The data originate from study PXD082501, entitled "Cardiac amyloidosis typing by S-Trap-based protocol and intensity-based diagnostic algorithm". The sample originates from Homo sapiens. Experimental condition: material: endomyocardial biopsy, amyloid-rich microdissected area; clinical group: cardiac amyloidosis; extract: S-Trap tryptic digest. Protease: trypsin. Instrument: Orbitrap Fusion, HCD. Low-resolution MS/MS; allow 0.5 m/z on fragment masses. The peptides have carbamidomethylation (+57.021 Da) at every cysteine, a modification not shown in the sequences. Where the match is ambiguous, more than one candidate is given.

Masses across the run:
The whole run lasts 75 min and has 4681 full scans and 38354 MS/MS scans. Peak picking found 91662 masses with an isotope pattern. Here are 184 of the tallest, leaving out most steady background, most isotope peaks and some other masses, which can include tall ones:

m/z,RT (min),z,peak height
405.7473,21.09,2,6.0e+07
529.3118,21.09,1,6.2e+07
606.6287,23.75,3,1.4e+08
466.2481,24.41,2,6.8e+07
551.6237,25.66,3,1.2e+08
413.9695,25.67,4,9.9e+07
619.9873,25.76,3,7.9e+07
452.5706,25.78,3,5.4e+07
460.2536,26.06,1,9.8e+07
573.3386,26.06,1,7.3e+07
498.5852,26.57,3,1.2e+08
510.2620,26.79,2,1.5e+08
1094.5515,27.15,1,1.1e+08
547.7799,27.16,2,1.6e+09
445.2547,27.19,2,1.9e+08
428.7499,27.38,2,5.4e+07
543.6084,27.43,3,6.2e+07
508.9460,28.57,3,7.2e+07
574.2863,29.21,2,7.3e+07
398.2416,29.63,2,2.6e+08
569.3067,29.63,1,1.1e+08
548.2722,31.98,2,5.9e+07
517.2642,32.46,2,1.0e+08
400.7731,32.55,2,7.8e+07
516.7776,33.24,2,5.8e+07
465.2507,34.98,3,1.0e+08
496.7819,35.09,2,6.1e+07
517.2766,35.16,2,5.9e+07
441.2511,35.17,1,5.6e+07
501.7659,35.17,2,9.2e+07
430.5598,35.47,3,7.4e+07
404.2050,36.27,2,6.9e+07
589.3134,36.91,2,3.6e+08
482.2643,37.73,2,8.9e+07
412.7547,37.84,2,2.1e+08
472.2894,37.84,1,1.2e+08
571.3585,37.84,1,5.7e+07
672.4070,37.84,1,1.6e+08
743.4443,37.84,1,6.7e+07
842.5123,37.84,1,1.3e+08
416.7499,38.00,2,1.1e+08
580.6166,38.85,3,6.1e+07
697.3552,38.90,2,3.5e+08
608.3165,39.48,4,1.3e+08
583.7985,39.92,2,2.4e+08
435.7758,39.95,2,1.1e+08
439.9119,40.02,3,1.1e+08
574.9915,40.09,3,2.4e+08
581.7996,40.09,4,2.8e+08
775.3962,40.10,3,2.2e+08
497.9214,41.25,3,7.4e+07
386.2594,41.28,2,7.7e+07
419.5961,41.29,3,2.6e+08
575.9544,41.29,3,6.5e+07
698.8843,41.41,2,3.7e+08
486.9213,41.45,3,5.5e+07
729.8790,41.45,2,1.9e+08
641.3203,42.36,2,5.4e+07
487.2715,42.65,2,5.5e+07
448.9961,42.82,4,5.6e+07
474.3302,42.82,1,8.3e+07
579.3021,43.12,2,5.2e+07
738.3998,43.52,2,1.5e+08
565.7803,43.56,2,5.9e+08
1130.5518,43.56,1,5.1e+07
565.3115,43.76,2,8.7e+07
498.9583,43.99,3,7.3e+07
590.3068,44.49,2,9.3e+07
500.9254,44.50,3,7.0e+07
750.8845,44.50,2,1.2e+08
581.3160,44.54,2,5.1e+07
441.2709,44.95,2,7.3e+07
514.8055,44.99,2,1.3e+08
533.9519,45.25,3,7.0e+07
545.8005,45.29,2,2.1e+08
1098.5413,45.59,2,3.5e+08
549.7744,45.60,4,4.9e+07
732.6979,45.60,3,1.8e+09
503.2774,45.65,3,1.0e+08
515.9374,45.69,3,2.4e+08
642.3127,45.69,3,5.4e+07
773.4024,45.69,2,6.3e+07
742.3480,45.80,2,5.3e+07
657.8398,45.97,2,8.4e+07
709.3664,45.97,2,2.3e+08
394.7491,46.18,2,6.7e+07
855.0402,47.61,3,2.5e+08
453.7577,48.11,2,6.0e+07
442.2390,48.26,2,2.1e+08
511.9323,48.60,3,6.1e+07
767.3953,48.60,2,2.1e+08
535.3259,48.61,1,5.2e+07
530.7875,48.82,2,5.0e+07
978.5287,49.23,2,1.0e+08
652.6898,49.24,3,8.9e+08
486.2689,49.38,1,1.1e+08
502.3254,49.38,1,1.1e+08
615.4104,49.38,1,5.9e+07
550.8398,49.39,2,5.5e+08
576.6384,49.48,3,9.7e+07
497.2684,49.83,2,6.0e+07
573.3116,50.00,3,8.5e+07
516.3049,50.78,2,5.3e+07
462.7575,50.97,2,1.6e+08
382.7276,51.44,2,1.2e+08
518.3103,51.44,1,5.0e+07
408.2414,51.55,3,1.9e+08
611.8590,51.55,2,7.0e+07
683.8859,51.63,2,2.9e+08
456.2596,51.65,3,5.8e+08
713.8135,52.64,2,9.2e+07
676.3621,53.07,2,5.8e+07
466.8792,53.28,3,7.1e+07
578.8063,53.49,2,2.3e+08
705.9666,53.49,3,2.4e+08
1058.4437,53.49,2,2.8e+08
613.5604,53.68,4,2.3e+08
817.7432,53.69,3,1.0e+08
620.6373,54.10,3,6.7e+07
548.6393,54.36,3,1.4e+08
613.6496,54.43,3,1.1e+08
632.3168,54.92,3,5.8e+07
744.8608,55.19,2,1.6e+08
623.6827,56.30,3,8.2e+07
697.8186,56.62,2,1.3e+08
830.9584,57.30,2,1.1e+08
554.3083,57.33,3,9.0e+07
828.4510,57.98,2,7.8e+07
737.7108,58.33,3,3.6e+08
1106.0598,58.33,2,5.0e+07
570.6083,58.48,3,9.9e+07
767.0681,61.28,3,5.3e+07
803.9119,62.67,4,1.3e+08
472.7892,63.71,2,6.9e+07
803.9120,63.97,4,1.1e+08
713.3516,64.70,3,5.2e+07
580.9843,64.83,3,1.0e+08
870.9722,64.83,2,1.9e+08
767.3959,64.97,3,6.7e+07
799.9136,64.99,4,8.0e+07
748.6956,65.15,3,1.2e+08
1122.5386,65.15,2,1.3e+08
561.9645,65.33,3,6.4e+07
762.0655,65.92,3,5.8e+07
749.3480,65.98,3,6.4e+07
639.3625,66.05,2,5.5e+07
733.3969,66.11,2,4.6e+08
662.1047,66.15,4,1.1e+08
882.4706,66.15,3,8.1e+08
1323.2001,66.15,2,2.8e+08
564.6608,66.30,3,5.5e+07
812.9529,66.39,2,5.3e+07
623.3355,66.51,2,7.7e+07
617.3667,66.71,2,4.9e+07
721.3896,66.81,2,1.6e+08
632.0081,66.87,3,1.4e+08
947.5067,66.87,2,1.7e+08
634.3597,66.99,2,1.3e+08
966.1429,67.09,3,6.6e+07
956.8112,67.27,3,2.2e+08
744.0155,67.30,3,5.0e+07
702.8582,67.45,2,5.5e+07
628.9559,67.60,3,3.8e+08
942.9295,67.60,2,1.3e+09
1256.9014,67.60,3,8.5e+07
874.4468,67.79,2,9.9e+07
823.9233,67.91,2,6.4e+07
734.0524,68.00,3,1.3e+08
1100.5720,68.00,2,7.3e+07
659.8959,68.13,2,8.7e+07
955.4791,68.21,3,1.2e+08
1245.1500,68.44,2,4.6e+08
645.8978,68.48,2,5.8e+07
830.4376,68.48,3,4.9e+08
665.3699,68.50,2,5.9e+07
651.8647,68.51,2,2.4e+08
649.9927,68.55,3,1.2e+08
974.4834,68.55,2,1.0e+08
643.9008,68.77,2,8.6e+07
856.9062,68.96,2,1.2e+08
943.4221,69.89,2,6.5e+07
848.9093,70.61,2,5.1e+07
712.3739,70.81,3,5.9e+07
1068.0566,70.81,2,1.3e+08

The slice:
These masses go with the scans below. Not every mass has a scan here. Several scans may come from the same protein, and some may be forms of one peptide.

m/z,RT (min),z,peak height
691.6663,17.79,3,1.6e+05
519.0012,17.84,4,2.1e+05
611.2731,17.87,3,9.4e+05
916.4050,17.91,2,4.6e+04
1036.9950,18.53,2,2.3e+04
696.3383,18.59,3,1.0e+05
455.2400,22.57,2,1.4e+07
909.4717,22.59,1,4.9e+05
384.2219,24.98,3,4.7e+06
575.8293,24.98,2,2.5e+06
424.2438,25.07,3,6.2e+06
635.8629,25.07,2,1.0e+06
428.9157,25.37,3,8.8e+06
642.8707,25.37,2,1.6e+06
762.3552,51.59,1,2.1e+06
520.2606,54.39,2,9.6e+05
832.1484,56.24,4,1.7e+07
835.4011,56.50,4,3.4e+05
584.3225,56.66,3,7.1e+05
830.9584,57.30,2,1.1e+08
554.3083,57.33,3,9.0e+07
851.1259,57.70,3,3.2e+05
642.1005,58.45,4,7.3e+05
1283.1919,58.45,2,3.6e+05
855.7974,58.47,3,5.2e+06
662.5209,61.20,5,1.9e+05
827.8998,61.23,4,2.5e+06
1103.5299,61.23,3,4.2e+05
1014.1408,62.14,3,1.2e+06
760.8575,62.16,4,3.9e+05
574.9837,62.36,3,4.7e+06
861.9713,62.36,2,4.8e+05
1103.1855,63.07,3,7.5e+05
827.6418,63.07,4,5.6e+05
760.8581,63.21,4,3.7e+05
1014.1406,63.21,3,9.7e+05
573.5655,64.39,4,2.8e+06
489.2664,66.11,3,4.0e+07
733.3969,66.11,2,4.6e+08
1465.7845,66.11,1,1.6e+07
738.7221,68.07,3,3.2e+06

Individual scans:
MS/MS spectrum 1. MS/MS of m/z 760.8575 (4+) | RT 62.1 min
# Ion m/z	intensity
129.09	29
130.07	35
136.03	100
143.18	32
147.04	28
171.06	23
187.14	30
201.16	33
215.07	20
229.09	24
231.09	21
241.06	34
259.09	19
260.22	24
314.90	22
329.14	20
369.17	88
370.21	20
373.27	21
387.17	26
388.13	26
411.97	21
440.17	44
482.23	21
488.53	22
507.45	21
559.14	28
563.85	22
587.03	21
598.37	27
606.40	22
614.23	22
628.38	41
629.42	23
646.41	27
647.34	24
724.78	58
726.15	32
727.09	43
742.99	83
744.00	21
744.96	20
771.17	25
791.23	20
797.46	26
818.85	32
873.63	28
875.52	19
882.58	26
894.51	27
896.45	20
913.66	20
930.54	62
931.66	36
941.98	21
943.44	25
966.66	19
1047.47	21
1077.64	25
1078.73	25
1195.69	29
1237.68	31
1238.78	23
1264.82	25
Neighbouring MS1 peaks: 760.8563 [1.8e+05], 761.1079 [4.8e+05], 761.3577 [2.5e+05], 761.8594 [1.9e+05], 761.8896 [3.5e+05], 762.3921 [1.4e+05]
Peak labels: 147.04 is y1 | 260.22 is y2 | 373.27 is y3 | 187.14 is y3++ | 488.53 is y4 | 646.41 is y6 | 873.63 is y8 | 930.54 is y9 | 1077.64 is y10 | 913.66 is y17++ | 818.85 is y23+++ | 259.09 is b2 | 387.17 is b3 | 129.09 is y1-H2O | 241.06 is b2-H2O | 369.17 is b3-H2O | 440.17 is b4-H2O | 231.09 is a2 | 559.14 is y5 or a5 | 136.03 is imm. Y | 370.21 is b3-H2O 13C | 931.66 is y9 13C
Putative IDs: {"EEQAEPDGTEEADKSAYLM[+15.9949]GLNSADLLK": "90%"}

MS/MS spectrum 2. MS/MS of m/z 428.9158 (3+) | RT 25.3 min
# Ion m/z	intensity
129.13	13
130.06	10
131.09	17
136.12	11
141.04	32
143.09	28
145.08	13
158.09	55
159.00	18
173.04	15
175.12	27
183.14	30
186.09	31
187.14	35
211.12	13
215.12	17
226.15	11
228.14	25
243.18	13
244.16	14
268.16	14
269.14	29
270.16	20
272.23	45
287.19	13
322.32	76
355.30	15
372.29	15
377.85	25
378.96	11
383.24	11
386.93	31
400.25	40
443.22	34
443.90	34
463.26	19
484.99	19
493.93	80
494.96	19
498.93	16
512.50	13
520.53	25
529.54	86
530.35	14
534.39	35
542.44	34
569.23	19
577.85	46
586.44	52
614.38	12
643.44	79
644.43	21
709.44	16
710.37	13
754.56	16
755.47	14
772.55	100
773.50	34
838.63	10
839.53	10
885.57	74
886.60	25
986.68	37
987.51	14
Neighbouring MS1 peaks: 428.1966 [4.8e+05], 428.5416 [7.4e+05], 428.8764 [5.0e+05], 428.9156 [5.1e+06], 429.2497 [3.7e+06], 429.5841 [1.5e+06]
Peak labels: 175.12 is y1 | 272.23 is y2 | 542.44 is y4 | 643.44 is y5 | 772.55 is y6 | 386.93 is y6++ | 986.68 is y8 | 493.93 is y8++ | 529.54 is y9++ | 586.44 is y10++ | 228.14 is b2 | 484.99 is y8-H2O++ | 520.53 is y9-H2O++ | 211.12 is b2-NH3 | 372.29 is b7++ or a4 | 383.24 is b4-NH3 or y3-NH3 | 400.25 is y3 or b4 | 443.22 is y7++ or b8++ | 885.57 is y7 or b8 | 644.43 is y5 13C | 773.50 is y6 13C | 987.51 is y8 13C
Putative IDs: {"INATLETK[+14.0157]QPR": "90%"}

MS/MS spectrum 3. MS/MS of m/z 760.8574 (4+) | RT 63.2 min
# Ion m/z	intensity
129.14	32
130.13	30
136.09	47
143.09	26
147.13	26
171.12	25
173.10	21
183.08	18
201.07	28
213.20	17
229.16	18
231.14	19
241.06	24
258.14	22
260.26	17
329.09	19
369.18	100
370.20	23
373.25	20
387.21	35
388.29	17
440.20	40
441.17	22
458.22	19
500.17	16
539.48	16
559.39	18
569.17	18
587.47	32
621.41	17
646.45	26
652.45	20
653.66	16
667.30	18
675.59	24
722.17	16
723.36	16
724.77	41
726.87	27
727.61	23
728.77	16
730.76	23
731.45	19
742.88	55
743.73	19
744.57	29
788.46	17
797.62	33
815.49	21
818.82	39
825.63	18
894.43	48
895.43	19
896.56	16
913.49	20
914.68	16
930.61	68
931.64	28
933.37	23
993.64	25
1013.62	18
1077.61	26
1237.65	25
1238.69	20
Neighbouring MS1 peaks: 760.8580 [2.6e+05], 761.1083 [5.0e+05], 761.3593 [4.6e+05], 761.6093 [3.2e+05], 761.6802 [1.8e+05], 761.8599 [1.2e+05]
Same precursor as scan 1. The peaks in common include that scan's b3, y1, y2, y3, y6, y9, y10 and y23+++.
Peak labels: 147.13 is y1 | 260.26 is y2 | 373.25 is y3 | 559.39 is y5 | 646.45 is y6 | 930.61 is y9 | 1077.61 is y10 | 539.48 is y10++ | 818.82 is y23+++ | 387.21 is b3 | 458.22 is b4 | 587.47 is b5 | 129.14 is y1-H2O | 241.06 is b2-H2O | 369.18 is b3-H2O | 440.20 is b4-H2O | 667.30 is b6-NH3 | 231.14 is a2 | 913.49 is y17++ or y9-NH3 | 136.09 is imm. Y | 931.64 is y9 13C
Putative IDs: {"EEQAEPDGTEEADKSAYLM[+15.9949]GLNSADLLK": "90%"}

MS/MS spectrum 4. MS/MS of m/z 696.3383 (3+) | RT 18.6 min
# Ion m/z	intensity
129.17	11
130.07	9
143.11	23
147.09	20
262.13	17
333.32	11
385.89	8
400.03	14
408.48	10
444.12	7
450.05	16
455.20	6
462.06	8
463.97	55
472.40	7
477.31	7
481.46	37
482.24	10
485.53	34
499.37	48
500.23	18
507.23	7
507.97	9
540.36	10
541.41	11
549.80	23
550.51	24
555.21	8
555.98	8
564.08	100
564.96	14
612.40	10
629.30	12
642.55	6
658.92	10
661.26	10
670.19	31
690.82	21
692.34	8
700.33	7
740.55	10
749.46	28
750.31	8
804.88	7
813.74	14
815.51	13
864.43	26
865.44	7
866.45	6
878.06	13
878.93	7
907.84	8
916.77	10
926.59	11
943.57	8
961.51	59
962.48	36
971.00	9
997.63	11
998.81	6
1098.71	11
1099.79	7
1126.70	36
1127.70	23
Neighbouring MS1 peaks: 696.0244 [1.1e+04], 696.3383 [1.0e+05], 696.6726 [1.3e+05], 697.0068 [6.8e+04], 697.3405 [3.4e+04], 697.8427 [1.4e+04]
Peak labels: 147.09 is y1 | 262.13 is y2 | 333.32 is y3 | 692.34 is y6 | 864.43 is y8 | 961.51 is y9 | 481.46 is y9++ | 916.77 is y16++ | 658.92 is y17+++ | 540.36 is b4 | 400.03 is b6++ | 926.59 is b7 | 463.97 is b7++ | 997.63 is b8 | 499.37 is b8++ | 1126.70 is b9 | 564.08 is b9++ | 612.40 is b10++ | 670.19 is b11++ | 813.74 is b14++ | 878.06 is b15++ | 971.00 is b17++ | 472.40 is y9-H2O++ | 865.44 is y8 13C | 962.48 is y9 13C | 998.81 is b8 13C | 1127.70 is b9 13C
Putative IDs: {"LK[+14.0157]QREEQAEPDGTEEADK": "70%", "LKQR[+14.0157]EEQAEPDGTEEADK": "5%"}
Positional isomers that this scan does not fully resolve.

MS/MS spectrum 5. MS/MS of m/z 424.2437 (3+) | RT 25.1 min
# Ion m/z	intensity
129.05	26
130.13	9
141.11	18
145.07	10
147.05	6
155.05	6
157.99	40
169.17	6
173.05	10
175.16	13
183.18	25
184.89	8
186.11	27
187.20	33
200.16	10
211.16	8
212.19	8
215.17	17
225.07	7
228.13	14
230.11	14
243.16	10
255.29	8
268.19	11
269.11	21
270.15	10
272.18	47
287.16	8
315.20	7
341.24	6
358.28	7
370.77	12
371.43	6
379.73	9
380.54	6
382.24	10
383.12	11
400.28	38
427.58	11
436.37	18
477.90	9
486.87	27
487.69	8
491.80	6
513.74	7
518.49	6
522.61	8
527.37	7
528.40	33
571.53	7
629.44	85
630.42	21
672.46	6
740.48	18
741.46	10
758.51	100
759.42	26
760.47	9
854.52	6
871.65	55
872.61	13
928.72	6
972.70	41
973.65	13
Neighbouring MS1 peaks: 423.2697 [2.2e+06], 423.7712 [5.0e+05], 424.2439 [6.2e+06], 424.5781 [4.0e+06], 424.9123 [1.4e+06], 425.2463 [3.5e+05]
Against scan 2, the neutral mass is about 14.02 Da lighter. The peaks in common include that scan's b2, y1 and y2. Shifted by that mass, divided by the ion's charge: that scan's y4 to 528.40, y5 to 629.44, y6 to 758.51, y6++ to 379.73, y8 to 972.70.
Peak labels: 175.16 is y1 | 272.18 is y2 | 528.40 is y4 | 629.44 is y5 | 315.20 is y5++ | 758.51 is y6 | 379.73 is y6++ | 871.65 is y7 | 972.70 is y8 | 486.87 is y8++ | 522.61 is y9++ | 228.13 is b2 | 740.48 is y6-H2O | 370.77 is y6-H2O++ | 477.90 is y8-H2O++ | 211.16 is b2-NH3 | 200.16 is a2 | 382.24 is b4-H2O or y3-H2O | 400.28 is y3 or b4 | 436.37 is y7++ or b8++ | 630.42 is y5 13C | 741.46 is y6-H2O 13C | 759.42 is y6 13C | 872.61 is y7 13C | 973.65 is y8 13C
Putative IDs: {"INATLETKQPR": "99%"}

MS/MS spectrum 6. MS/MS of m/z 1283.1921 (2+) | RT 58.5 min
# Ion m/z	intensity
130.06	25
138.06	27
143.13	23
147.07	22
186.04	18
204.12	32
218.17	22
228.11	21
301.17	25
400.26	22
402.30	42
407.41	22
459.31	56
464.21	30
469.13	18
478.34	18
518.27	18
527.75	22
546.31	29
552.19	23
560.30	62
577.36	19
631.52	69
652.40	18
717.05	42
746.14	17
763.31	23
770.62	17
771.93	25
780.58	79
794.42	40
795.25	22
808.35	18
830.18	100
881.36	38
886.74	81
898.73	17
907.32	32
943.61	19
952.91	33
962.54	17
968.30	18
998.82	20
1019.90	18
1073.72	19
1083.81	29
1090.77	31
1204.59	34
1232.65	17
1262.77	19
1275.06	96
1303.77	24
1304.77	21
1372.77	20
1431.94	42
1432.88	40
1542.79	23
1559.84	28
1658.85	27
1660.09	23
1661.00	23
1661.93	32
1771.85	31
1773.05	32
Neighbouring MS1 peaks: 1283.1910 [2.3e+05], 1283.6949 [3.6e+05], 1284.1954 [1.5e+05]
Peak labels: 147.07 is y1 | 218.17 is y2 | 402.30 is y4 | 459.31 is y5 | 560.30 is y6 | 631.52 is y7 | 794.42 is y8 | 907.32 is y9 | 1262.77 is y12 | 952.91 is y18++ | 1083.81 is y20++ | 400.26 is b4 | 763.31 is b7 | 962.54 is b9 | 1090.77 is b10 | 1204.59 is b11 | 1303.77 is b12 | 652.40 is b12++ | 1431.94 is b13 | 1559.84 is b14 | 780.58 is b14++ | 1658.85 is b15 | 830.18 is b15++ | 1771.85 is b16 | 886.74 is b16++ | 968.30 is b17++ | 130.06 is y1-NH3 | 943.61 is y18-H2O++ | 546.31 is b5-NH3 | 1542.79 is b14-NH3 | 1073.72 is b10-NH3 or b20-H2O++ | 1275.06 is precursor-NH3++ | 795.25 is y8 13C | 1304.77 is b12 13C | 1432.88 is b13 13C
Putative IDs: {"VGNEYVTK[+14.0157]GQNVQQVIYATGALAK": "90%"}

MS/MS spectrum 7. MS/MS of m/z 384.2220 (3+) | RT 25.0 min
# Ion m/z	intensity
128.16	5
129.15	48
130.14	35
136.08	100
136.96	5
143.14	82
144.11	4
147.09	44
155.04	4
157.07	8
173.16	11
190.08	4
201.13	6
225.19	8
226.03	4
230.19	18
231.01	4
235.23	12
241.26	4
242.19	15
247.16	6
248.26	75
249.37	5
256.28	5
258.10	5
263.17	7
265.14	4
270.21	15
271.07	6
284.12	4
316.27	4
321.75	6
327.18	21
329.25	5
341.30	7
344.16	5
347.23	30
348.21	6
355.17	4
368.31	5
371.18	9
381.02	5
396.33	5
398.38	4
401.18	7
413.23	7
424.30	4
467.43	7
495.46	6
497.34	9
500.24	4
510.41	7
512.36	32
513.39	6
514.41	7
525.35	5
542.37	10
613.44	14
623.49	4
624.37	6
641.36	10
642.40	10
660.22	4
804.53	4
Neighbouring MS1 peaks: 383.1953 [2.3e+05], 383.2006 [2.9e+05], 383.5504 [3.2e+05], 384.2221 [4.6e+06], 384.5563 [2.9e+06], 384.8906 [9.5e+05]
Peak labels: 147.09 is y1 | 248.26 is y2 | 347.23 is y3 | 510.41 is y4 | 242.19 is b2 | 341.30 is b3 | 398.38 is b4 | 512.36 is b5 | 641.36 is b6 | 804.53 is b7 | 129.15 is y1-H2O | 230.19 is y2-H2O | 329.25 is y3-H2O | 225.19 is b2-NH3 | 136.08 is imm. Y | 513.39 is b5 13C
Putative IDs: {"VK[+14.0157]VGNEYVTK": "90%"}

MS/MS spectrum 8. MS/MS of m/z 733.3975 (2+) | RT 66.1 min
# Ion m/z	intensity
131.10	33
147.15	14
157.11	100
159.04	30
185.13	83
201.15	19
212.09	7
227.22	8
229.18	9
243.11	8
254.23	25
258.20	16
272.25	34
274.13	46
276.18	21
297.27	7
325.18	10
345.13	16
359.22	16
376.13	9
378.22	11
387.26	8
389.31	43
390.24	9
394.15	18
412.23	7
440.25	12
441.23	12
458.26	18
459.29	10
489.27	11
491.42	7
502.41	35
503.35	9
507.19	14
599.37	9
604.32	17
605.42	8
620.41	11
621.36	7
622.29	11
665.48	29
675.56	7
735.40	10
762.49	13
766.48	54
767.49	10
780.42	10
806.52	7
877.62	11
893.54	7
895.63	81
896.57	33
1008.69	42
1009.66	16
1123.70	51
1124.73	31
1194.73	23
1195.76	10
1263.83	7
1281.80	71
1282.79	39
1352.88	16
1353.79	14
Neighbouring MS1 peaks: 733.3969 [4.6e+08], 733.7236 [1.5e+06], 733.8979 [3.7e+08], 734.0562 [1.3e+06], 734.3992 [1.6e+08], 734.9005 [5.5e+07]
Peak labels: 147.15 is y1 | 276.18 is y2 | 389.31 is y3 | 502.41 is y4 | 665.48 is y5 | 766.48 is y6 | 895.63 is y7 | 1008.69 is y8 | 1123.70 is y9 | 1194.73 is y10 | 1281.80 is y11 | 1352.88 is y12 | 185.13 is b2 | 272.25 is b3 | 458.26 is b5 | 258.20 is y2-H2O | 877.62 is y7-H2O | 1263.83 is y11-H2O | 254.23 is b3-H2O | 325.18 is b4-H2O | 440.25 is b5-H2O | 157.11 is a2 | 390.24 is y3 13C | 503.35 is y4 13C | 767.49 is y6 13C | 896.57 is y7 13C | 1009.66 is y8 13C | 1124.73 is y9 13C | 1195.76 is y10 13C | 1282.79 is y11 13C | 1353.79 is y12 13C
Putative IDs: {"LASADIETYLLEK": "99%"}

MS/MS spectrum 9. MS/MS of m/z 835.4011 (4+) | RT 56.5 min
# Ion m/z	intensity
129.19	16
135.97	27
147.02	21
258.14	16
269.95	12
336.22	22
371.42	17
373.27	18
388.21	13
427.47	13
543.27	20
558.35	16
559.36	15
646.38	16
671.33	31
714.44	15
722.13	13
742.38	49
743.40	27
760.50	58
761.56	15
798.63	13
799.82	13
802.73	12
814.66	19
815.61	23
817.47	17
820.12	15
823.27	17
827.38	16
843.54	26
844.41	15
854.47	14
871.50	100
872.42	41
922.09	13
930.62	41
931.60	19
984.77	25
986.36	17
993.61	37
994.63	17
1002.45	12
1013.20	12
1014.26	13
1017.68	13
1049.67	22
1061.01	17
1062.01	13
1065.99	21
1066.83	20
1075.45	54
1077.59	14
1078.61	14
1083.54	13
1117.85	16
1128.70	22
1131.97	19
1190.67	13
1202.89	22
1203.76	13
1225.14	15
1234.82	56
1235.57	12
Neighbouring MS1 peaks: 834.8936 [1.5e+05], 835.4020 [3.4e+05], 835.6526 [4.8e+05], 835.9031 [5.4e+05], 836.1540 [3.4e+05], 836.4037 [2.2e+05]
Relative to scan 1, the neutral mass is about 298.17 Da heavier. Shared peaks include that scan's y1, y3, y6, y9 and y10.
Peak labels: 147.02 is y1 | 373.27 is y3 | 559.36 is y5 | 646.38 is y6 | 760.50 is y7 | 930.62 is y9 | 1077.59 is y10 | 1190.67 is y11 | 827.38 is y15++ | 1049.67 is y19++ | 1128.70 is y21++ | 1234.82 is y23++ | 543.27 is b4 | 671.33 is b5 | 336.22 is b5++ | 742.38 is b6 | 871.50 is b7 | 1083.54 is b9 | 843.54 is b15++ | 993.61 is b18++ | 1075.45 is b19++ | 1065.99 is b19-H2O++ | 135.97 is imm. Y | 761.56 is y7 13C | 872.42 is b7 13C | 931.60 is y9 13C
Putative IDs: {"QREEQAEPDGTEEADK[+14.0157]SAYLM[+15.9949]GLNSADLLK": "70%", "QREEQAEPDGTEEAD[+14.0157]KSAYLM[+15.9949]GLNSADLLK": "5%"}
Positional isomers that this scan does not fully resolve.

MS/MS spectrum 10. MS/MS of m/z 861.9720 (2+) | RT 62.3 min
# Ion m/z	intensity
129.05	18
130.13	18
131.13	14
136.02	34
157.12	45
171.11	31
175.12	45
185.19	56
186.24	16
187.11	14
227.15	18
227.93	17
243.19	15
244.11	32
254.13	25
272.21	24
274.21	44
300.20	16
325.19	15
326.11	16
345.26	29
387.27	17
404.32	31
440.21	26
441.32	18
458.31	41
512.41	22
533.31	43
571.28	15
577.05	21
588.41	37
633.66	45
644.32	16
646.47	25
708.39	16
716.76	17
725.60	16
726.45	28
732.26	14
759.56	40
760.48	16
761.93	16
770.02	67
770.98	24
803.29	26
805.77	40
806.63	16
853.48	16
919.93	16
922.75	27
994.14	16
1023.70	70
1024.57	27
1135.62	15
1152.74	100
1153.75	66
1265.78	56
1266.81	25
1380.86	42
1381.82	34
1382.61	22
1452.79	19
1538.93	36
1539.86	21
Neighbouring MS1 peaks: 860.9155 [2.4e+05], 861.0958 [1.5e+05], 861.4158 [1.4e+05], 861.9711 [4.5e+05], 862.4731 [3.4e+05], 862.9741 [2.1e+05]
Relative to scan 8, this peptide measures about 257.15 Da heavier. The peaks in common include scan 8's b2, b3 and b5. Shifted by that mass: that scan's y1 to 404.32 (y3 here), y2 to 533.31 (y4 here), y3 to 646.47 (y5 here), y4 to 759.56 (y6 here), y5 to 922.75 (y7 here).
Peak labels: 175.12 is y1 | 404.32 is y3 | 533.31 is y4 | 646.47 is y5 | 759.56 is y6 | 922.75 is y7 | 1023.70 is y8 | 512.41 is y8++ | 1152.74 is y9 | 577.05 is y9++ | 1265.78 is y10 | 633.66 is y10++ | 1380.86 is y11 | 726.45 is y12++ | 1538.93 is y13 | 770.02 is y13++ | 805.77 is y14++ | 185.19 is b2 | 272.21 is b3 | 458.31 is b5 | 571.28 is b6 | 387.27 is y3-NH3 | 1135.62 is y9-NH3 | 254.13 is b3-H2O | 325.19 is b4-H2O | 440.21 is b5-H2O | 244.11 is a3 | 157.12 is a2 or y1-H2O | 136.02 is imm. Y | 760.48 is y6 13C | 1024.57 is y8 13C | 1153.75 is y9 13C | 1266.81 is y10 13C | 1381.82 is y11 13C | 1539.86 is y13 13C
Putative IDs: {"LASADIETYLLEK[+14.0157]SR": "90%"}

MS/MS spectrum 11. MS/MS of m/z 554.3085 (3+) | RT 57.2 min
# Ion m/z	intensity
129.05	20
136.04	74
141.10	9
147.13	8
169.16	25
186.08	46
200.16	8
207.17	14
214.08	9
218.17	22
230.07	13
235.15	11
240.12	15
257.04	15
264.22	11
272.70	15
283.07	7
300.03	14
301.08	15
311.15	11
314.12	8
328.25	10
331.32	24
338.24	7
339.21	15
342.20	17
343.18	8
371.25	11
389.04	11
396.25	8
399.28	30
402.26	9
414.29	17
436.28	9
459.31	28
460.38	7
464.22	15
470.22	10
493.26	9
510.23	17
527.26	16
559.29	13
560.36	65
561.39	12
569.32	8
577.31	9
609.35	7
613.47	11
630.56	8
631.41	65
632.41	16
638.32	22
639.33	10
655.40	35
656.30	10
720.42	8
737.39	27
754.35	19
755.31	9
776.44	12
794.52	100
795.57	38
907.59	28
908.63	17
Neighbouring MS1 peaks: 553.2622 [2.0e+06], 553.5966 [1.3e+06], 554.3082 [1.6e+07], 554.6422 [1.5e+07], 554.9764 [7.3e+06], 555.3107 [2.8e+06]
Against scan 6, this peptide measures about 904.47 Da lighter. The peaks in common include scan 6's y1, y2, y4, y5, y6, y7, y8 and y9. Shifted by that mass: that scan's b10 to 186.08 (b2 here), b12 to 399.28 (b4 here), b13 to 527.26 (b5 here), b14 to 655.40 (b6 here), b15 to 754.35 (b7 here).
Peak labels: 147.13 is y1 | 218.17 is y2 | 331.32 is y3 | 402.26 is y4 | 459.31 is y5 | 560.36 is y6 | 631.41 is y7 | 794.52 is y8 | 907.59 is y9 | 186.08 is b2 | 399.28 is b4 | 527.26 is b5 | 655.40 is b6 | 754.35 is b7 | 630.56 is b12++ | 314.12 is y3-NH3 | 283.07 is b3-NH3 | 510.23 is b5-NH3 | 638.32 is b6-NH3 | 737.39 is b7-NH3 | 371.25 is a4 | 200.16 is y2-H2O or b4++ | 136.04 is imm. Y | 460.38 is y5 13C | 561.39 is y6 13C | 632.41 is y7 13C | 639.33 is b6-NH3 13C | 656.30 is b6 13C | 755.31 is b7 13C | 795.57 is y8 13C | 908.63 is y9 13C
Putative IDs: {"GQNVQQVIYATGALAK": "99%"}

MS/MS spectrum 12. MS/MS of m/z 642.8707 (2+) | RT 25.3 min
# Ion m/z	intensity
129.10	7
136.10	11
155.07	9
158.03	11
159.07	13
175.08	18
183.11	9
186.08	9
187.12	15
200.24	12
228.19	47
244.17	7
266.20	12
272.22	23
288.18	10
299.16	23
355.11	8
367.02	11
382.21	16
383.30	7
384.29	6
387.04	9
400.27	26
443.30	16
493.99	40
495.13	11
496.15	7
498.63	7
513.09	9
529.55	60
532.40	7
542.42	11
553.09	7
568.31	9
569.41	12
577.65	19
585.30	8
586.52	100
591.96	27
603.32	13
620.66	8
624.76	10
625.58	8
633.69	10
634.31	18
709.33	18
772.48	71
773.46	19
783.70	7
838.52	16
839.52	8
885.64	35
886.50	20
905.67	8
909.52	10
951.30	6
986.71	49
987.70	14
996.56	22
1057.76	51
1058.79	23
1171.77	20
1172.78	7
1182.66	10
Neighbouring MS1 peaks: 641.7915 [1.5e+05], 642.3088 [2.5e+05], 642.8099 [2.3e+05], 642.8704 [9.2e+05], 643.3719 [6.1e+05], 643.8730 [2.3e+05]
Same neutral mass as scan 2, in a different charge state and at about the same time. Shared peaks include that scan's y2, y4, y6, y6++, y8, y8++, y9++ and y10++.
Peak labels: 175.08 is y1 | 272.22 is y2 | 542.42 is y4 | 772.48 is y6 | 387.04 is y6++ | 885.64 is y7 | 986.71 is y8 | 493.99 is y8++ | 1057.76 is y9 | 529.55 is y9++ | 1171.77 is y10 | 586.52 is y10++ | 228.19 is b2 | 299.16 is b3 | 996.56 is b9-NH3 | 200.24 is a2 | 382.21 is b4-H2O or y3-H2O | 400.27 is b4 or y3 | 443.30 is y7++ or b8++ | 773.46 is y6 13C | 886.50 is y7 13C | 987.70 is y8 13C | 1058.79 is y9 13C | 1172.78 is y10 13C
Putative IDs: {"INATLETK[+14.0157]QPR": "85%"}

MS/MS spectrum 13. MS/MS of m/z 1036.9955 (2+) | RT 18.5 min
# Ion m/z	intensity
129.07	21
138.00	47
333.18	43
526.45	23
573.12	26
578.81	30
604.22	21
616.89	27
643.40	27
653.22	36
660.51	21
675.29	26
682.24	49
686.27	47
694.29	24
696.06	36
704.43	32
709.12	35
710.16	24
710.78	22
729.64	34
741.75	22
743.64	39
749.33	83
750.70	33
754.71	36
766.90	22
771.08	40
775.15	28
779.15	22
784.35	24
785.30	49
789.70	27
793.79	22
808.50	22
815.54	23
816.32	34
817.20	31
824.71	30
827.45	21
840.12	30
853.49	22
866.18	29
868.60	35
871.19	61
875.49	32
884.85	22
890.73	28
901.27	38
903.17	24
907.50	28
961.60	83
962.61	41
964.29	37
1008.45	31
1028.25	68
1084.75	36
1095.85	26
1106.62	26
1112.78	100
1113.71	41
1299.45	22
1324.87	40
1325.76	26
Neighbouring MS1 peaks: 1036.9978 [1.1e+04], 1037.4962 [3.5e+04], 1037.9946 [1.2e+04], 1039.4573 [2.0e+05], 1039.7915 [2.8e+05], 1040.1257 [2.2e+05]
Peak labels: 333.18 is y3 | 749.33 is y7 | 961.60 is y9 | 526.45 is b4 | 784.35 is b6 | 1112.78 is b9 | 1324.87 is b11 | 871.19 is b15++ | 964.29 is b17++ | 675.29 is y6-NH3 | 1028.25 is precursor-H2O++ | 962.61 is y9 13C | 1113.71 is b9 13C | 1325.76 is b11 13C
Putative IDs: {"LKQREEQAEPDGTEEADK": "90%"}

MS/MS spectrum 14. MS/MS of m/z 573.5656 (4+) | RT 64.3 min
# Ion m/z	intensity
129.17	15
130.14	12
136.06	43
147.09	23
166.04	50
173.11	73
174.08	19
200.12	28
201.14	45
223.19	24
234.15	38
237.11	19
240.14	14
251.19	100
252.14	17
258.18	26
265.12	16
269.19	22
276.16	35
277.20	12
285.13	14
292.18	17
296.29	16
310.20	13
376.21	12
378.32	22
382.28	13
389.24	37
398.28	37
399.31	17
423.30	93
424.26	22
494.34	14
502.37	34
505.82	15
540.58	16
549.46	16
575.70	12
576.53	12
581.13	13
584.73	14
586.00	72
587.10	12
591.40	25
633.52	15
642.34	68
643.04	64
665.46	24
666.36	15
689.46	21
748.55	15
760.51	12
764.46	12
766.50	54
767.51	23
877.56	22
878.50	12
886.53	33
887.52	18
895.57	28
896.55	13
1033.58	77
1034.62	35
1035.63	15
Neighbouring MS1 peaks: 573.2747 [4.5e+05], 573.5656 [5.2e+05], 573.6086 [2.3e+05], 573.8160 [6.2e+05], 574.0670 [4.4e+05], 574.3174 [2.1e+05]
Relative to scan 8, this peptide measures about 825.45 Da heavier. Recurring here: that scan's y1, y2, y3, y4, y5, y6 and y7.
Peak labels: 147.09 is y1 | 276.16 is y2 | 389.24 is y3 | 502.37 is y4 | 665.46 is y5 | 766.50 is y6 | 895.57 is y7 | 251.19 is b2 | 398.28 is b3 | 505.82 is b10++ | 549.46 is b11++ | 584.73 is b12++ | 642.34 is b13++ | 129.17 is y1-H2O | 258.18 is y2-H2O | 877.56 is y7-H2O | 540.58 is b11-H2O++ | 633.52 is b13-H2O++ | 886.53 is b17-H2O++ | 223.19 is a2 | 136.06 is imm. Y | 767.51 is y6 13C | 896.55 is y7 13C
Putative IDs: {"IHFGATGK[+14.0157]LASADIETYLLEK": "80%"}

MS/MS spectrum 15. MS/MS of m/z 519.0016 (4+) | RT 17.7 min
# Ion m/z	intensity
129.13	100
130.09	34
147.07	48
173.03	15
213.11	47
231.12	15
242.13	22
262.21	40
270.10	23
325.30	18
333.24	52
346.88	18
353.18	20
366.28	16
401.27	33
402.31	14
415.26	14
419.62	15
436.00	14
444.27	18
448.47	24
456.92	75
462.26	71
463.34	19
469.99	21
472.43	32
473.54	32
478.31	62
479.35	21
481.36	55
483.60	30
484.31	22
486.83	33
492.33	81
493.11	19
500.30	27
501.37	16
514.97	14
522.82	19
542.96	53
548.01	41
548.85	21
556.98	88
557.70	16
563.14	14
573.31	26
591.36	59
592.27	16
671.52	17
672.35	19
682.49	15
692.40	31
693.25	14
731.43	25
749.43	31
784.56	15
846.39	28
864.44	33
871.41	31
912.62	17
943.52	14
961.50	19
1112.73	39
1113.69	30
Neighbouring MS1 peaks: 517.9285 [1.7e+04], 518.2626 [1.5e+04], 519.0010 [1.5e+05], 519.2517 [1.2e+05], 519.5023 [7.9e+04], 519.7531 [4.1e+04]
The same neutral mass as scan 13, at another charge. The peaks in common include scan 13's b6, b9, y3, y7 and y9.
Peak labels: 147.07 is y1 | 262.21 is y2 | 333.24 is y3 | 462.26 is y4 | 591.36 is y5 | 692.40 is y6 | 346.88 is y6++ | 749.43 is y7 | 864.44 is y8 | 961.50 is y9 | 481.36 is y9++ | 242.13 is b2 | 784.56 is b6 | 912.62 is b7 | 456.92 is b7++ | 492.33 is b8++ | 1112.73 is b9 | 556.98 is b9++ | 129.13 is y1-H2O | 444.27 is y4-H2O | 573.31 is y5-H2O | 731.43 is y7-H2O | 846.39 is y8-H2O | 943.52 is y9-H2O | 548.01 is b9-H2O++ | 682.49 is b12-H2O++ | 463.34 is y4 13C | 592.27 is y5 13C | 693.25 is y6 13C | 1113.69 is b9 13C
Putative IDs: {"LKQREEQAEPDGTEEADK": "99%"}

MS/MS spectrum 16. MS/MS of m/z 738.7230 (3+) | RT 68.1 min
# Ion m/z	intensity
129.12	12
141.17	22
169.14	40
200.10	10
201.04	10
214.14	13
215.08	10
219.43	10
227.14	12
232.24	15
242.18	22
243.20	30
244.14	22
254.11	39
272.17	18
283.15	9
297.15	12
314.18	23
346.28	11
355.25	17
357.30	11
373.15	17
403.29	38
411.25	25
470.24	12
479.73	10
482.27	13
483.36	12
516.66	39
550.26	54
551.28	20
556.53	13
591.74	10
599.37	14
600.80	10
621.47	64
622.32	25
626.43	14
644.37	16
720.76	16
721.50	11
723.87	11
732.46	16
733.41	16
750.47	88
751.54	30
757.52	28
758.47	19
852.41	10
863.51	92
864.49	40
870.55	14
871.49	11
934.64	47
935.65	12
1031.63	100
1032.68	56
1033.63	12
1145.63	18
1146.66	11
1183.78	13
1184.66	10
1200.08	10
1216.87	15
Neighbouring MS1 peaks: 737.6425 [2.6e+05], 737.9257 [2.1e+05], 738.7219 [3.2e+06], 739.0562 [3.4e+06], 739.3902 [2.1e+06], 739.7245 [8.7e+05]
Peak labels: none
Putative IDs: no confident match

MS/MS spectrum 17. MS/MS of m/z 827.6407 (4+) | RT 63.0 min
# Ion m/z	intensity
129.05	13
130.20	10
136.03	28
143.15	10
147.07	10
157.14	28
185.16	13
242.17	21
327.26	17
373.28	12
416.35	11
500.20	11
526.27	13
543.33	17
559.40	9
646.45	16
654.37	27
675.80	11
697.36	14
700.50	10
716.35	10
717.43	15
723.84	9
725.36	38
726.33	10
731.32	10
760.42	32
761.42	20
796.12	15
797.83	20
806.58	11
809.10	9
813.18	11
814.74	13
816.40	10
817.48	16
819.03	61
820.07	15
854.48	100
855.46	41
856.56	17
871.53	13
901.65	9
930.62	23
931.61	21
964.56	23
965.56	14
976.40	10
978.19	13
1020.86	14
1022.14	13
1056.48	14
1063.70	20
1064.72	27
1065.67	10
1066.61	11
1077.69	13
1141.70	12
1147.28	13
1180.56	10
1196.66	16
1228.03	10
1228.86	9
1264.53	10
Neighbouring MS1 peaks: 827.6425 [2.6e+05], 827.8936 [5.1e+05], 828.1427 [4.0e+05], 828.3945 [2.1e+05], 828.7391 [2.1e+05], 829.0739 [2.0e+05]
Compared with scan 1, this peptide measures about 267.13 Da heavier. The peaks in common include that scan's y1, y3, y6, y9, y10 and y23+++. Shifted by that mass: that scan's b2 to 526.27 (b4 here), b3 to 654.37 (b5 here).
Peak labels: 147.07 is y1 | 373.28 is y3 | 559.40 is y5 | 646.45 is y6 | 760.42 is y7 | 930.62 is y9 | 1077.69 is y10 | 819.03 is y23+++ | 526.27 is b4 | 654.37 is b5 | 725.36 is b6 | 854.48 is b7 | 1066.61 is b9 | 1180.56 is b21-H2O++ | 697.36 is a6 | 978.19 is y18++ or b18++ | 136.03 is imm. Y | 726.33 is b6 13C | 761.42 is y7 13C | 855.46 is b7 13C
Putative IDs: {"[-17.0265]-QREEQAEPDGTEEADKSAYLM[+15.9949]GLNSADLLK": "99%"}

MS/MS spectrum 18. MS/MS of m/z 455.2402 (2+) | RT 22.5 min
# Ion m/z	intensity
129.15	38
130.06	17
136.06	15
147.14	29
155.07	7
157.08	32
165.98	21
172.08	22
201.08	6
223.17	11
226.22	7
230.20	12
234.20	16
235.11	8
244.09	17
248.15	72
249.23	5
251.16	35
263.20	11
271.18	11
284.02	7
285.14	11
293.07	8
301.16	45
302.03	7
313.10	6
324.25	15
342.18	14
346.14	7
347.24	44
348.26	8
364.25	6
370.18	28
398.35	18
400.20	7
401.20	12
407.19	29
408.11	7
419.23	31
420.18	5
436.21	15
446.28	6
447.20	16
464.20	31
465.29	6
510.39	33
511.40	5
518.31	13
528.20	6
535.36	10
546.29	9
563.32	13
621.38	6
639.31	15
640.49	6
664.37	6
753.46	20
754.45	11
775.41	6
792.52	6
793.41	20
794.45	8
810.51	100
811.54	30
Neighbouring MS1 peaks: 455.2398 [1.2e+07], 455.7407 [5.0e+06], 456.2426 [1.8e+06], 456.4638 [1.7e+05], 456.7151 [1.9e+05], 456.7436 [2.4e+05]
Relative to scan 7, the neutral mass is about 241.18 Da lighter. The peaks in common include that scan's y1, y2, y3 and y4. Moved by the same mass: scan 7's b4 to 157.08 (b2 here), b5 to 271.18 (b3 here), b6 to 400.20 (b4 here), b7 to 563.32 (b5 here).
Peak labels: 147.14 is y1 | 248.15 is y2 | 347.24 is y3 | 510.39 is y4 | 639.31 is y5 | 753.46 is y6 | 810.51 is y7 | 157.08 is b2 | 271.18 is b3 | 400.20 is b4 | 563.32 is b5 | 230.20 is y2-H2O | 621.38 is y5-H2O | 792.52 is y7-H2O | 793.41 is y7-NH3 | 546.29 is b5-NH3 | 129.15 is a2 | 446.28 is precursor-H2O++ | 136.06 is imm. Y | 511.40 is y4 13C | 640.49 is y5 13C | 754.45 is y6 13C | 794.45 is y7-NH3 13C | 811.54 is y7 13C
Putative IDs: {"VGNEYVTK": "99%"}

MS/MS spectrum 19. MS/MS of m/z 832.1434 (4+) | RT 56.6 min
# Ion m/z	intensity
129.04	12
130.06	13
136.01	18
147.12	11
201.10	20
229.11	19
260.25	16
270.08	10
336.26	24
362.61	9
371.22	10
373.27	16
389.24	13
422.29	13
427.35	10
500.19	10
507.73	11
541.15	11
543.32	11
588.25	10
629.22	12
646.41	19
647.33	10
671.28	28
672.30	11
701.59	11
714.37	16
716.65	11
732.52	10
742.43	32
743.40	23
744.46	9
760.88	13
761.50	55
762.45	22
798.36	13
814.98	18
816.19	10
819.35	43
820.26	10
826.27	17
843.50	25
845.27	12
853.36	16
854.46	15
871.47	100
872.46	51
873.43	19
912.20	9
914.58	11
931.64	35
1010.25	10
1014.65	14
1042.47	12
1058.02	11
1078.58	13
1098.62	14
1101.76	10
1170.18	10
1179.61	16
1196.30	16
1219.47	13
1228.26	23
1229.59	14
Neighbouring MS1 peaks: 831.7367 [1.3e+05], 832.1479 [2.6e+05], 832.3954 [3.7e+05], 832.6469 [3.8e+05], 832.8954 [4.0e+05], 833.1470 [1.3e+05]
Relative to scan 17, the neutral mass is about 18.01 Da heavier. Recurring here: that scan's y1, y3, y6 and y23+++.
Peak labels: 147.12 is y1 | 260.25 is y2 | 373.27 is y3 | 646.41 is y6 | 761.50 is y7 | 931.64 is y9 | 1078.58 is y10 | 1179.61 is y22++ | 1228.26 is y23++ | 819.35 is y23+++ | 543.32 is b4 | 671.28 is b5 | 336.26 is b5++ | 742.43 is b6 | 871.47 is b7 | 714.37 is a6 | 843.50 is b15++ or a7 | 136.01 is imm. Y | 647.33 is y6 13C | 672.30 is b5 13C | 762.45 is y7 13C | 872.46 is b7 13C
Putative IDs: {"QREEQAEPDGTEEADKSAYLM[+15.9949]GLN[+0.9840]SADLLK": "80%"}

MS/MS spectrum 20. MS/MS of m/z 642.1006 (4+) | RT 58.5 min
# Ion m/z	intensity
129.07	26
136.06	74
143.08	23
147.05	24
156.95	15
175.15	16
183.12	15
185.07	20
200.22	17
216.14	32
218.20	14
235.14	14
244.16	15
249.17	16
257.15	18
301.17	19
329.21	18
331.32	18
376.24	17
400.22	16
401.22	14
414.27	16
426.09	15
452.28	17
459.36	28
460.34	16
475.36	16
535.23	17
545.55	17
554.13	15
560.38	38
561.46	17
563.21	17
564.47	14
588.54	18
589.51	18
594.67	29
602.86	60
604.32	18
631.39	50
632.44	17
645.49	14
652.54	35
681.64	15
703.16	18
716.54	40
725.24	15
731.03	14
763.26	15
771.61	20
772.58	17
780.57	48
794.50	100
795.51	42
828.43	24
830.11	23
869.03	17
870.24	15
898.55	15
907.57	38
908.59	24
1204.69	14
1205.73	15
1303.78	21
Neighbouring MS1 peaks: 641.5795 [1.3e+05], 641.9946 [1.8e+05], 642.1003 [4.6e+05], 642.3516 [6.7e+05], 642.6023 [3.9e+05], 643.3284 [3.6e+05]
The same neutral mass as scan 6, at another charge and at about the same time. Recurring here: that scan's b15++, y1, y2, y5, y6, y7, y8 and y9.
Peak labels: 147.05 is y1 | 218.20 is y2 | 331.32 is y3 | 459.36 is y5 | 560.38 is y6 | 631.39 is y7 | 794.50 is y8 | 907.57 is y9 | 681.64 is y13++ | 400.22 is b4 | 563.21 is b5 | 763.26 is b7 | 1204.69 is b11 | 602.86 is b11++ | 1303.78 is b12 | 652.54 is b12++ | 716.54 is b13++ | 780.57 is b14++ | 830.11 is b15++ | 200.22 is y2-H2O | 771.61 is b14-H2O++ | 129.07 is a2 or y1-H2O | 136.06 is imm. Y | 561.46 is y6 13C | 632.44 is y7 13C | 795.51 is y8 13C | 908.59 is y9 13C
Putative IDs: {"VGNEYVTK[+14.0157]GQNVQQVIYATGALAK": "75%", "VGNE[+14.0157]YVTKGQNVQQVIYATGALAK": "5%"}
Positional isomers that this scan does not fully resolve.

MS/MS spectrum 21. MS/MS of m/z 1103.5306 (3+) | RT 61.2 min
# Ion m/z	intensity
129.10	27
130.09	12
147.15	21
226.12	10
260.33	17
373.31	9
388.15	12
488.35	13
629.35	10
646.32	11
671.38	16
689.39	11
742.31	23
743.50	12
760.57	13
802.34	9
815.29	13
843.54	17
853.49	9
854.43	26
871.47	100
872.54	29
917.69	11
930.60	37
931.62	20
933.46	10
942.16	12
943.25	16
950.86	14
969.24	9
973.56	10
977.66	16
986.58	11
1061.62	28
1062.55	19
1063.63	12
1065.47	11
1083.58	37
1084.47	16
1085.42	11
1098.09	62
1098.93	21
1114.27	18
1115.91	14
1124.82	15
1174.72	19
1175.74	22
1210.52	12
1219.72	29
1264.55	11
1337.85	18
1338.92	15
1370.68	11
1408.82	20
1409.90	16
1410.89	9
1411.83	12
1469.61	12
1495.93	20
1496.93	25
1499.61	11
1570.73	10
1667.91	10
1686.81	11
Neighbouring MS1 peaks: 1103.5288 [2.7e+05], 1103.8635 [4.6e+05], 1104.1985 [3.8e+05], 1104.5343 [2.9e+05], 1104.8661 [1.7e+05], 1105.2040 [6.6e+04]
Compared with scan 17, this peptide measures about 1.04 Da heavier. Recurring here: scan 17's y1, y3, y6, y7 and y9.
Peak labels: 147.15 is y1 | 260.33 is y2 | 373.31 is y3 | 488.35 is y4 | 646.32 is y6 | 760.57 is y7 | 930.60 is y9 | 1061.62 is y10 | 1174.72 is y11 | 1337.85 is y12 | 1408.82 is y13 | 1495.93 is y14 | 1219.72 is y23++ | 671.38 is b5 | 871.47 is b7 | 1083.58 is b9 | 1370.68 is b12 | 1499.61 is b13 | 1570.73 is b14 | 843.54 is b15++ | 950.86 is b17++ | 986.58 is b18++ | 1124.82 is b20++ | 129.10 is y1-H2O | 853.49 is b7-H2O | 854.43 is b7-NH3 | 1065.47 is b9-H2O | 942.16 is b17-H2O++ | 977.66 is b18-H2O++ | 872.54 is b7 13C | 931.62 is y9 13C | 1062.55 is y10 13C | 1084.47 is b9 13C | 1338.92 is y12 13C | 1409.90 is y13 13C
Putative IDs: {"QREEQAEPDGTEEADKSAYLMGLNSADLLK": "98%"}

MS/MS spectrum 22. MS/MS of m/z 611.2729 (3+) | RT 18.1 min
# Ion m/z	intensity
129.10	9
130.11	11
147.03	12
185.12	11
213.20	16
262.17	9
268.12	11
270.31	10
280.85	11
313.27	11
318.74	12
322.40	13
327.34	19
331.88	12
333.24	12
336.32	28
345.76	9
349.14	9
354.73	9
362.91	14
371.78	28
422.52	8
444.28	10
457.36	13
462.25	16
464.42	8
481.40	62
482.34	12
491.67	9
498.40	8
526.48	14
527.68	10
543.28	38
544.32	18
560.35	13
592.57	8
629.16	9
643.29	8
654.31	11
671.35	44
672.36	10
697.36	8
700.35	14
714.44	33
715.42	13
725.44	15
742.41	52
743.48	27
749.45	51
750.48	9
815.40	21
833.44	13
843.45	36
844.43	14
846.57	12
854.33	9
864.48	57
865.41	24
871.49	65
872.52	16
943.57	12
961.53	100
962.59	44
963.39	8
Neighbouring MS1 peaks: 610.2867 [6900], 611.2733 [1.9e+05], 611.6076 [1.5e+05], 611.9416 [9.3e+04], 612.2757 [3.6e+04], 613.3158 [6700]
Against scan 13, the neutral mass is about 241.18 Da lighter. The peaks in common include that scan's y3, y7 and y9. Shifted by that mass, divided by the ion's charge: scan 13's b6 to 543.28 (b4 here), b9 to 871.49 (b7 here), b17++ to 843.45 (b15++ here).
Peak labels: 262.17 is y2 | 333.24 is y3 | 462.25 is y4 | 749.45 is y7 | 864.48 is y8 | 961.53 is y9 | 481.40 is y9++ | 543.28 is b4 | 671.35 is b5 | 336.32 is b5++ | 742.41 is b6 | 371.78 is b6++ | 871.49 is b7 | 843.45 is b15++ | 130.11 is y1-NH3 | 444.28 is y4-H2O | 725.44 is b6-NH3 | 643.29 is a5 | 714.44 is a6 | 544.32 is b4 13C | 672.36 is b5 13C | 743.48 is b6 13C | 865.41 is y8 13C | 872.52 is b7 13C | 962.59 is y9 13C
Putative IDs: {"QREEQAEPDGTEEADK": "99%"}

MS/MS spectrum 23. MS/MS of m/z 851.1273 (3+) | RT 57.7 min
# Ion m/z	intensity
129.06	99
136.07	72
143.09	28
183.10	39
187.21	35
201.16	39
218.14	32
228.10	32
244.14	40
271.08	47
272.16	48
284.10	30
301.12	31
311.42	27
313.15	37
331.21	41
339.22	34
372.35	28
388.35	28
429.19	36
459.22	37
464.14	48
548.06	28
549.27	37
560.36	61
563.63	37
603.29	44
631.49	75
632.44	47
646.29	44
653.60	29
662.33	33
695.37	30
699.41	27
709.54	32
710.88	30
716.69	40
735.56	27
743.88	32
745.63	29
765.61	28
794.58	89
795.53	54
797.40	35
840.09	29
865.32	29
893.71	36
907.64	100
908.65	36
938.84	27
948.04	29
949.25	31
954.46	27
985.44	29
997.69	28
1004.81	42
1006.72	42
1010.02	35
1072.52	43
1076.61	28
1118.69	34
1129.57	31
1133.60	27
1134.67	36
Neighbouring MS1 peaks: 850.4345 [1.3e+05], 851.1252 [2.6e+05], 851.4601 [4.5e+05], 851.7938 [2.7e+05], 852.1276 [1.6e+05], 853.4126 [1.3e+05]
Compared with scan 6, this peptide measures about 14.01 Da lighter. Shared peaks include scan 6's y2, y5, y6, y7, y8 and y9.
Peak labels: 218.14 is y2 | 331.21 is y3 | 459.22 is y5 | 560.36 is y6 | 631.49 is y7 | 794.58 is y8 | 907.64 is y9 | 1006.72 is y10 | 1134.67 is y11 | 271.08 is b3 | 662.33 is b6 | 709.54 is b13++ | 372.35 is a4 | 735.56 is a7 | 129.06 is a2 or y1-H2O | 1076.61 is b10 or y20++ | 136.07 is imm. Y | 795.53 is y8 13C | 908.65 is y9 13C
Putative IDs: {"VGNEYVTKGQNVQQVIYATGALAK": "99%"}

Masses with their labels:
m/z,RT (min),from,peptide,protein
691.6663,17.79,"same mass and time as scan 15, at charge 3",LKQREEQAEPDGTEEADK,MYH7
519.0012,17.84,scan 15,LKQREEQAEPDGTEEADK,MYH7
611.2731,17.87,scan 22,QREEQAEPDGTEEADK,MYH7
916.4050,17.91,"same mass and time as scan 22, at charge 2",QREEQAEPDGTEEADK,MYH7
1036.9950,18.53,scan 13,LKQREEQAEPDGTEEADK,MYH7
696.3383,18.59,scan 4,LK[+14.0157]QREEQAEPDGTEEADK (uncertain),"MYH7, if the peptide is right"
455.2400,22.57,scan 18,VGNEYVTK,MYH7 (or a close relative)
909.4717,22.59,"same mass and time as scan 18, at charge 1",VGNEYVTK,MYH7 (or a close relative)
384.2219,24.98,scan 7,VK[+14.0157]VGNEYVTK,MYH7 (or a close relative)
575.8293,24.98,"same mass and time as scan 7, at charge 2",VK[+14.0157]VGNEYVTK,MYH7 (or a close relative)
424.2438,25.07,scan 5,INATLETKQPR,MYH7 (or a close relative)
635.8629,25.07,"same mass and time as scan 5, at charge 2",INATLETKQPR,MYH7 (or a close relative)
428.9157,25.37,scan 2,INATLETK[+14.0157]QPR,MYH7 (or a close relative)
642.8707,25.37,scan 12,INATLETK[+14.0157]QPR,MYH7 (or a close relative)
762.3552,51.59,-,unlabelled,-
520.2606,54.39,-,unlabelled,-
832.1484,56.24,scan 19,QREEQAEPDGTEEADKSAYLM[+15.9949]GLN[+0.9840]SADLLK (uncertain),"MYH7, if the peptide is right"
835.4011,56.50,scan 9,QREEQAEPDGTEEADK[+14.0157]SAYLM[+15.9949]GLNSADLLK (uncertain),"MYH7, if the peptide is right"
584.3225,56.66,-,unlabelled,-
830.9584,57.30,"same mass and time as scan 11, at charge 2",GQNVQQVIYATGALAK,MYH7
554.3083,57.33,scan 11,GQNVQQVIYATGALAK,MYH7
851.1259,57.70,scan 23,VGNEYVTKGQNVQQVIYATGALAK,MYH7
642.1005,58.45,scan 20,VGNEYVTK[+14.0157]GQNVQQVIYATGALAK (uncertain),"MYH7, if the peptide is right"
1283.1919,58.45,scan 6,VGNEYVTK[+14.0157]GQNVQQVIYATGALAK,MYH7
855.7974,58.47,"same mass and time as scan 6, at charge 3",VGNEYVTK[+14.0157]GQNVQQVIYATGALAK,MYH7
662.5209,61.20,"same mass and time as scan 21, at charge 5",QREEQAEPDGTEEADKSAYLMGLNSADLLK,MYH7
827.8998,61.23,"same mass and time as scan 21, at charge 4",QREEQAEPDGTEEADKSAYLMGLNSADLLK,MYH7
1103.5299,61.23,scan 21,QREEQAEPDGTEEADKSAYLMGLNSADLLK,MYH7
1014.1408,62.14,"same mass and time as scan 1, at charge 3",EEQAEPDGTEEADKSAYLM[+15.9949]GLNSADLLK,MYH7
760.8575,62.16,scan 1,EEQAEPDGTEEADKSAYLM[+15.9949]GLNSADLLK,MYH7
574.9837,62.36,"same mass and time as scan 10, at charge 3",LASADIETYLLEK[+14.0157]SR,MYH7 (or a close relative)
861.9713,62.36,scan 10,LASADIETYLLEK[+14.0157]SR,MYH7 (or a close relative)
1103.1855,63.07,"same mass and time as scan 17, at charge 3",[-17.0265]-QREEQAEPDGTEEADKSAYLM[+15.9949]GLNSADLLK,MYH7
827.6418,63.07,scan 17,[-17.0265]-QREEQAEPDGTEEADKSAYLM[+15.9949]GLNSADLLK,MYH7
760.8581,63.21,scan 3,EEQAEPDGTEEADKSAYLM[+15.9949]GLNSADLLK,MYH7
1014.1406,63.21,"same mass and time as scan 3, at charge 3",EEQAEPDGTEEADKSAYLM[+15.9949]GLNSADLLK,MYH7
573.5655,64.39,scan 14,IHFGATGK[+14.0157]LASADIETYLLEK (uncertain),"MYH7 (or a close relative), if the peptide is right"
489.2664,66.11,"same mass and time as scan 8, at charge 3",LASADIETYLLEK,MYH7 (or a close relative)
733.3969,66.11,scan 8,LASADIETYLLEK,MYH7 (or a close relative)
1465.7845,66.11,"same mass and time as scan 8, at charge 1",LASADIETYLLEK,MYH7 (or a close relative)
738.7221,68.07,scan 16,unlabelled,-

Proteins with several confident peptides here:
- Scans 1, 2, 3, 5, 6, 7, 8, 10, 11, 12, 13, 15, 17, 18, 21, 22 and 23: 11 peptides of Myosin-7 (MYH7, P12883). These scans cover residues 258-272, 366-397, 404-429 and 443-453 of its 1935 residues. 5 of the peptides could also come from a close relative. Scans 4, 9, 14, 19 and 20 may belong here too.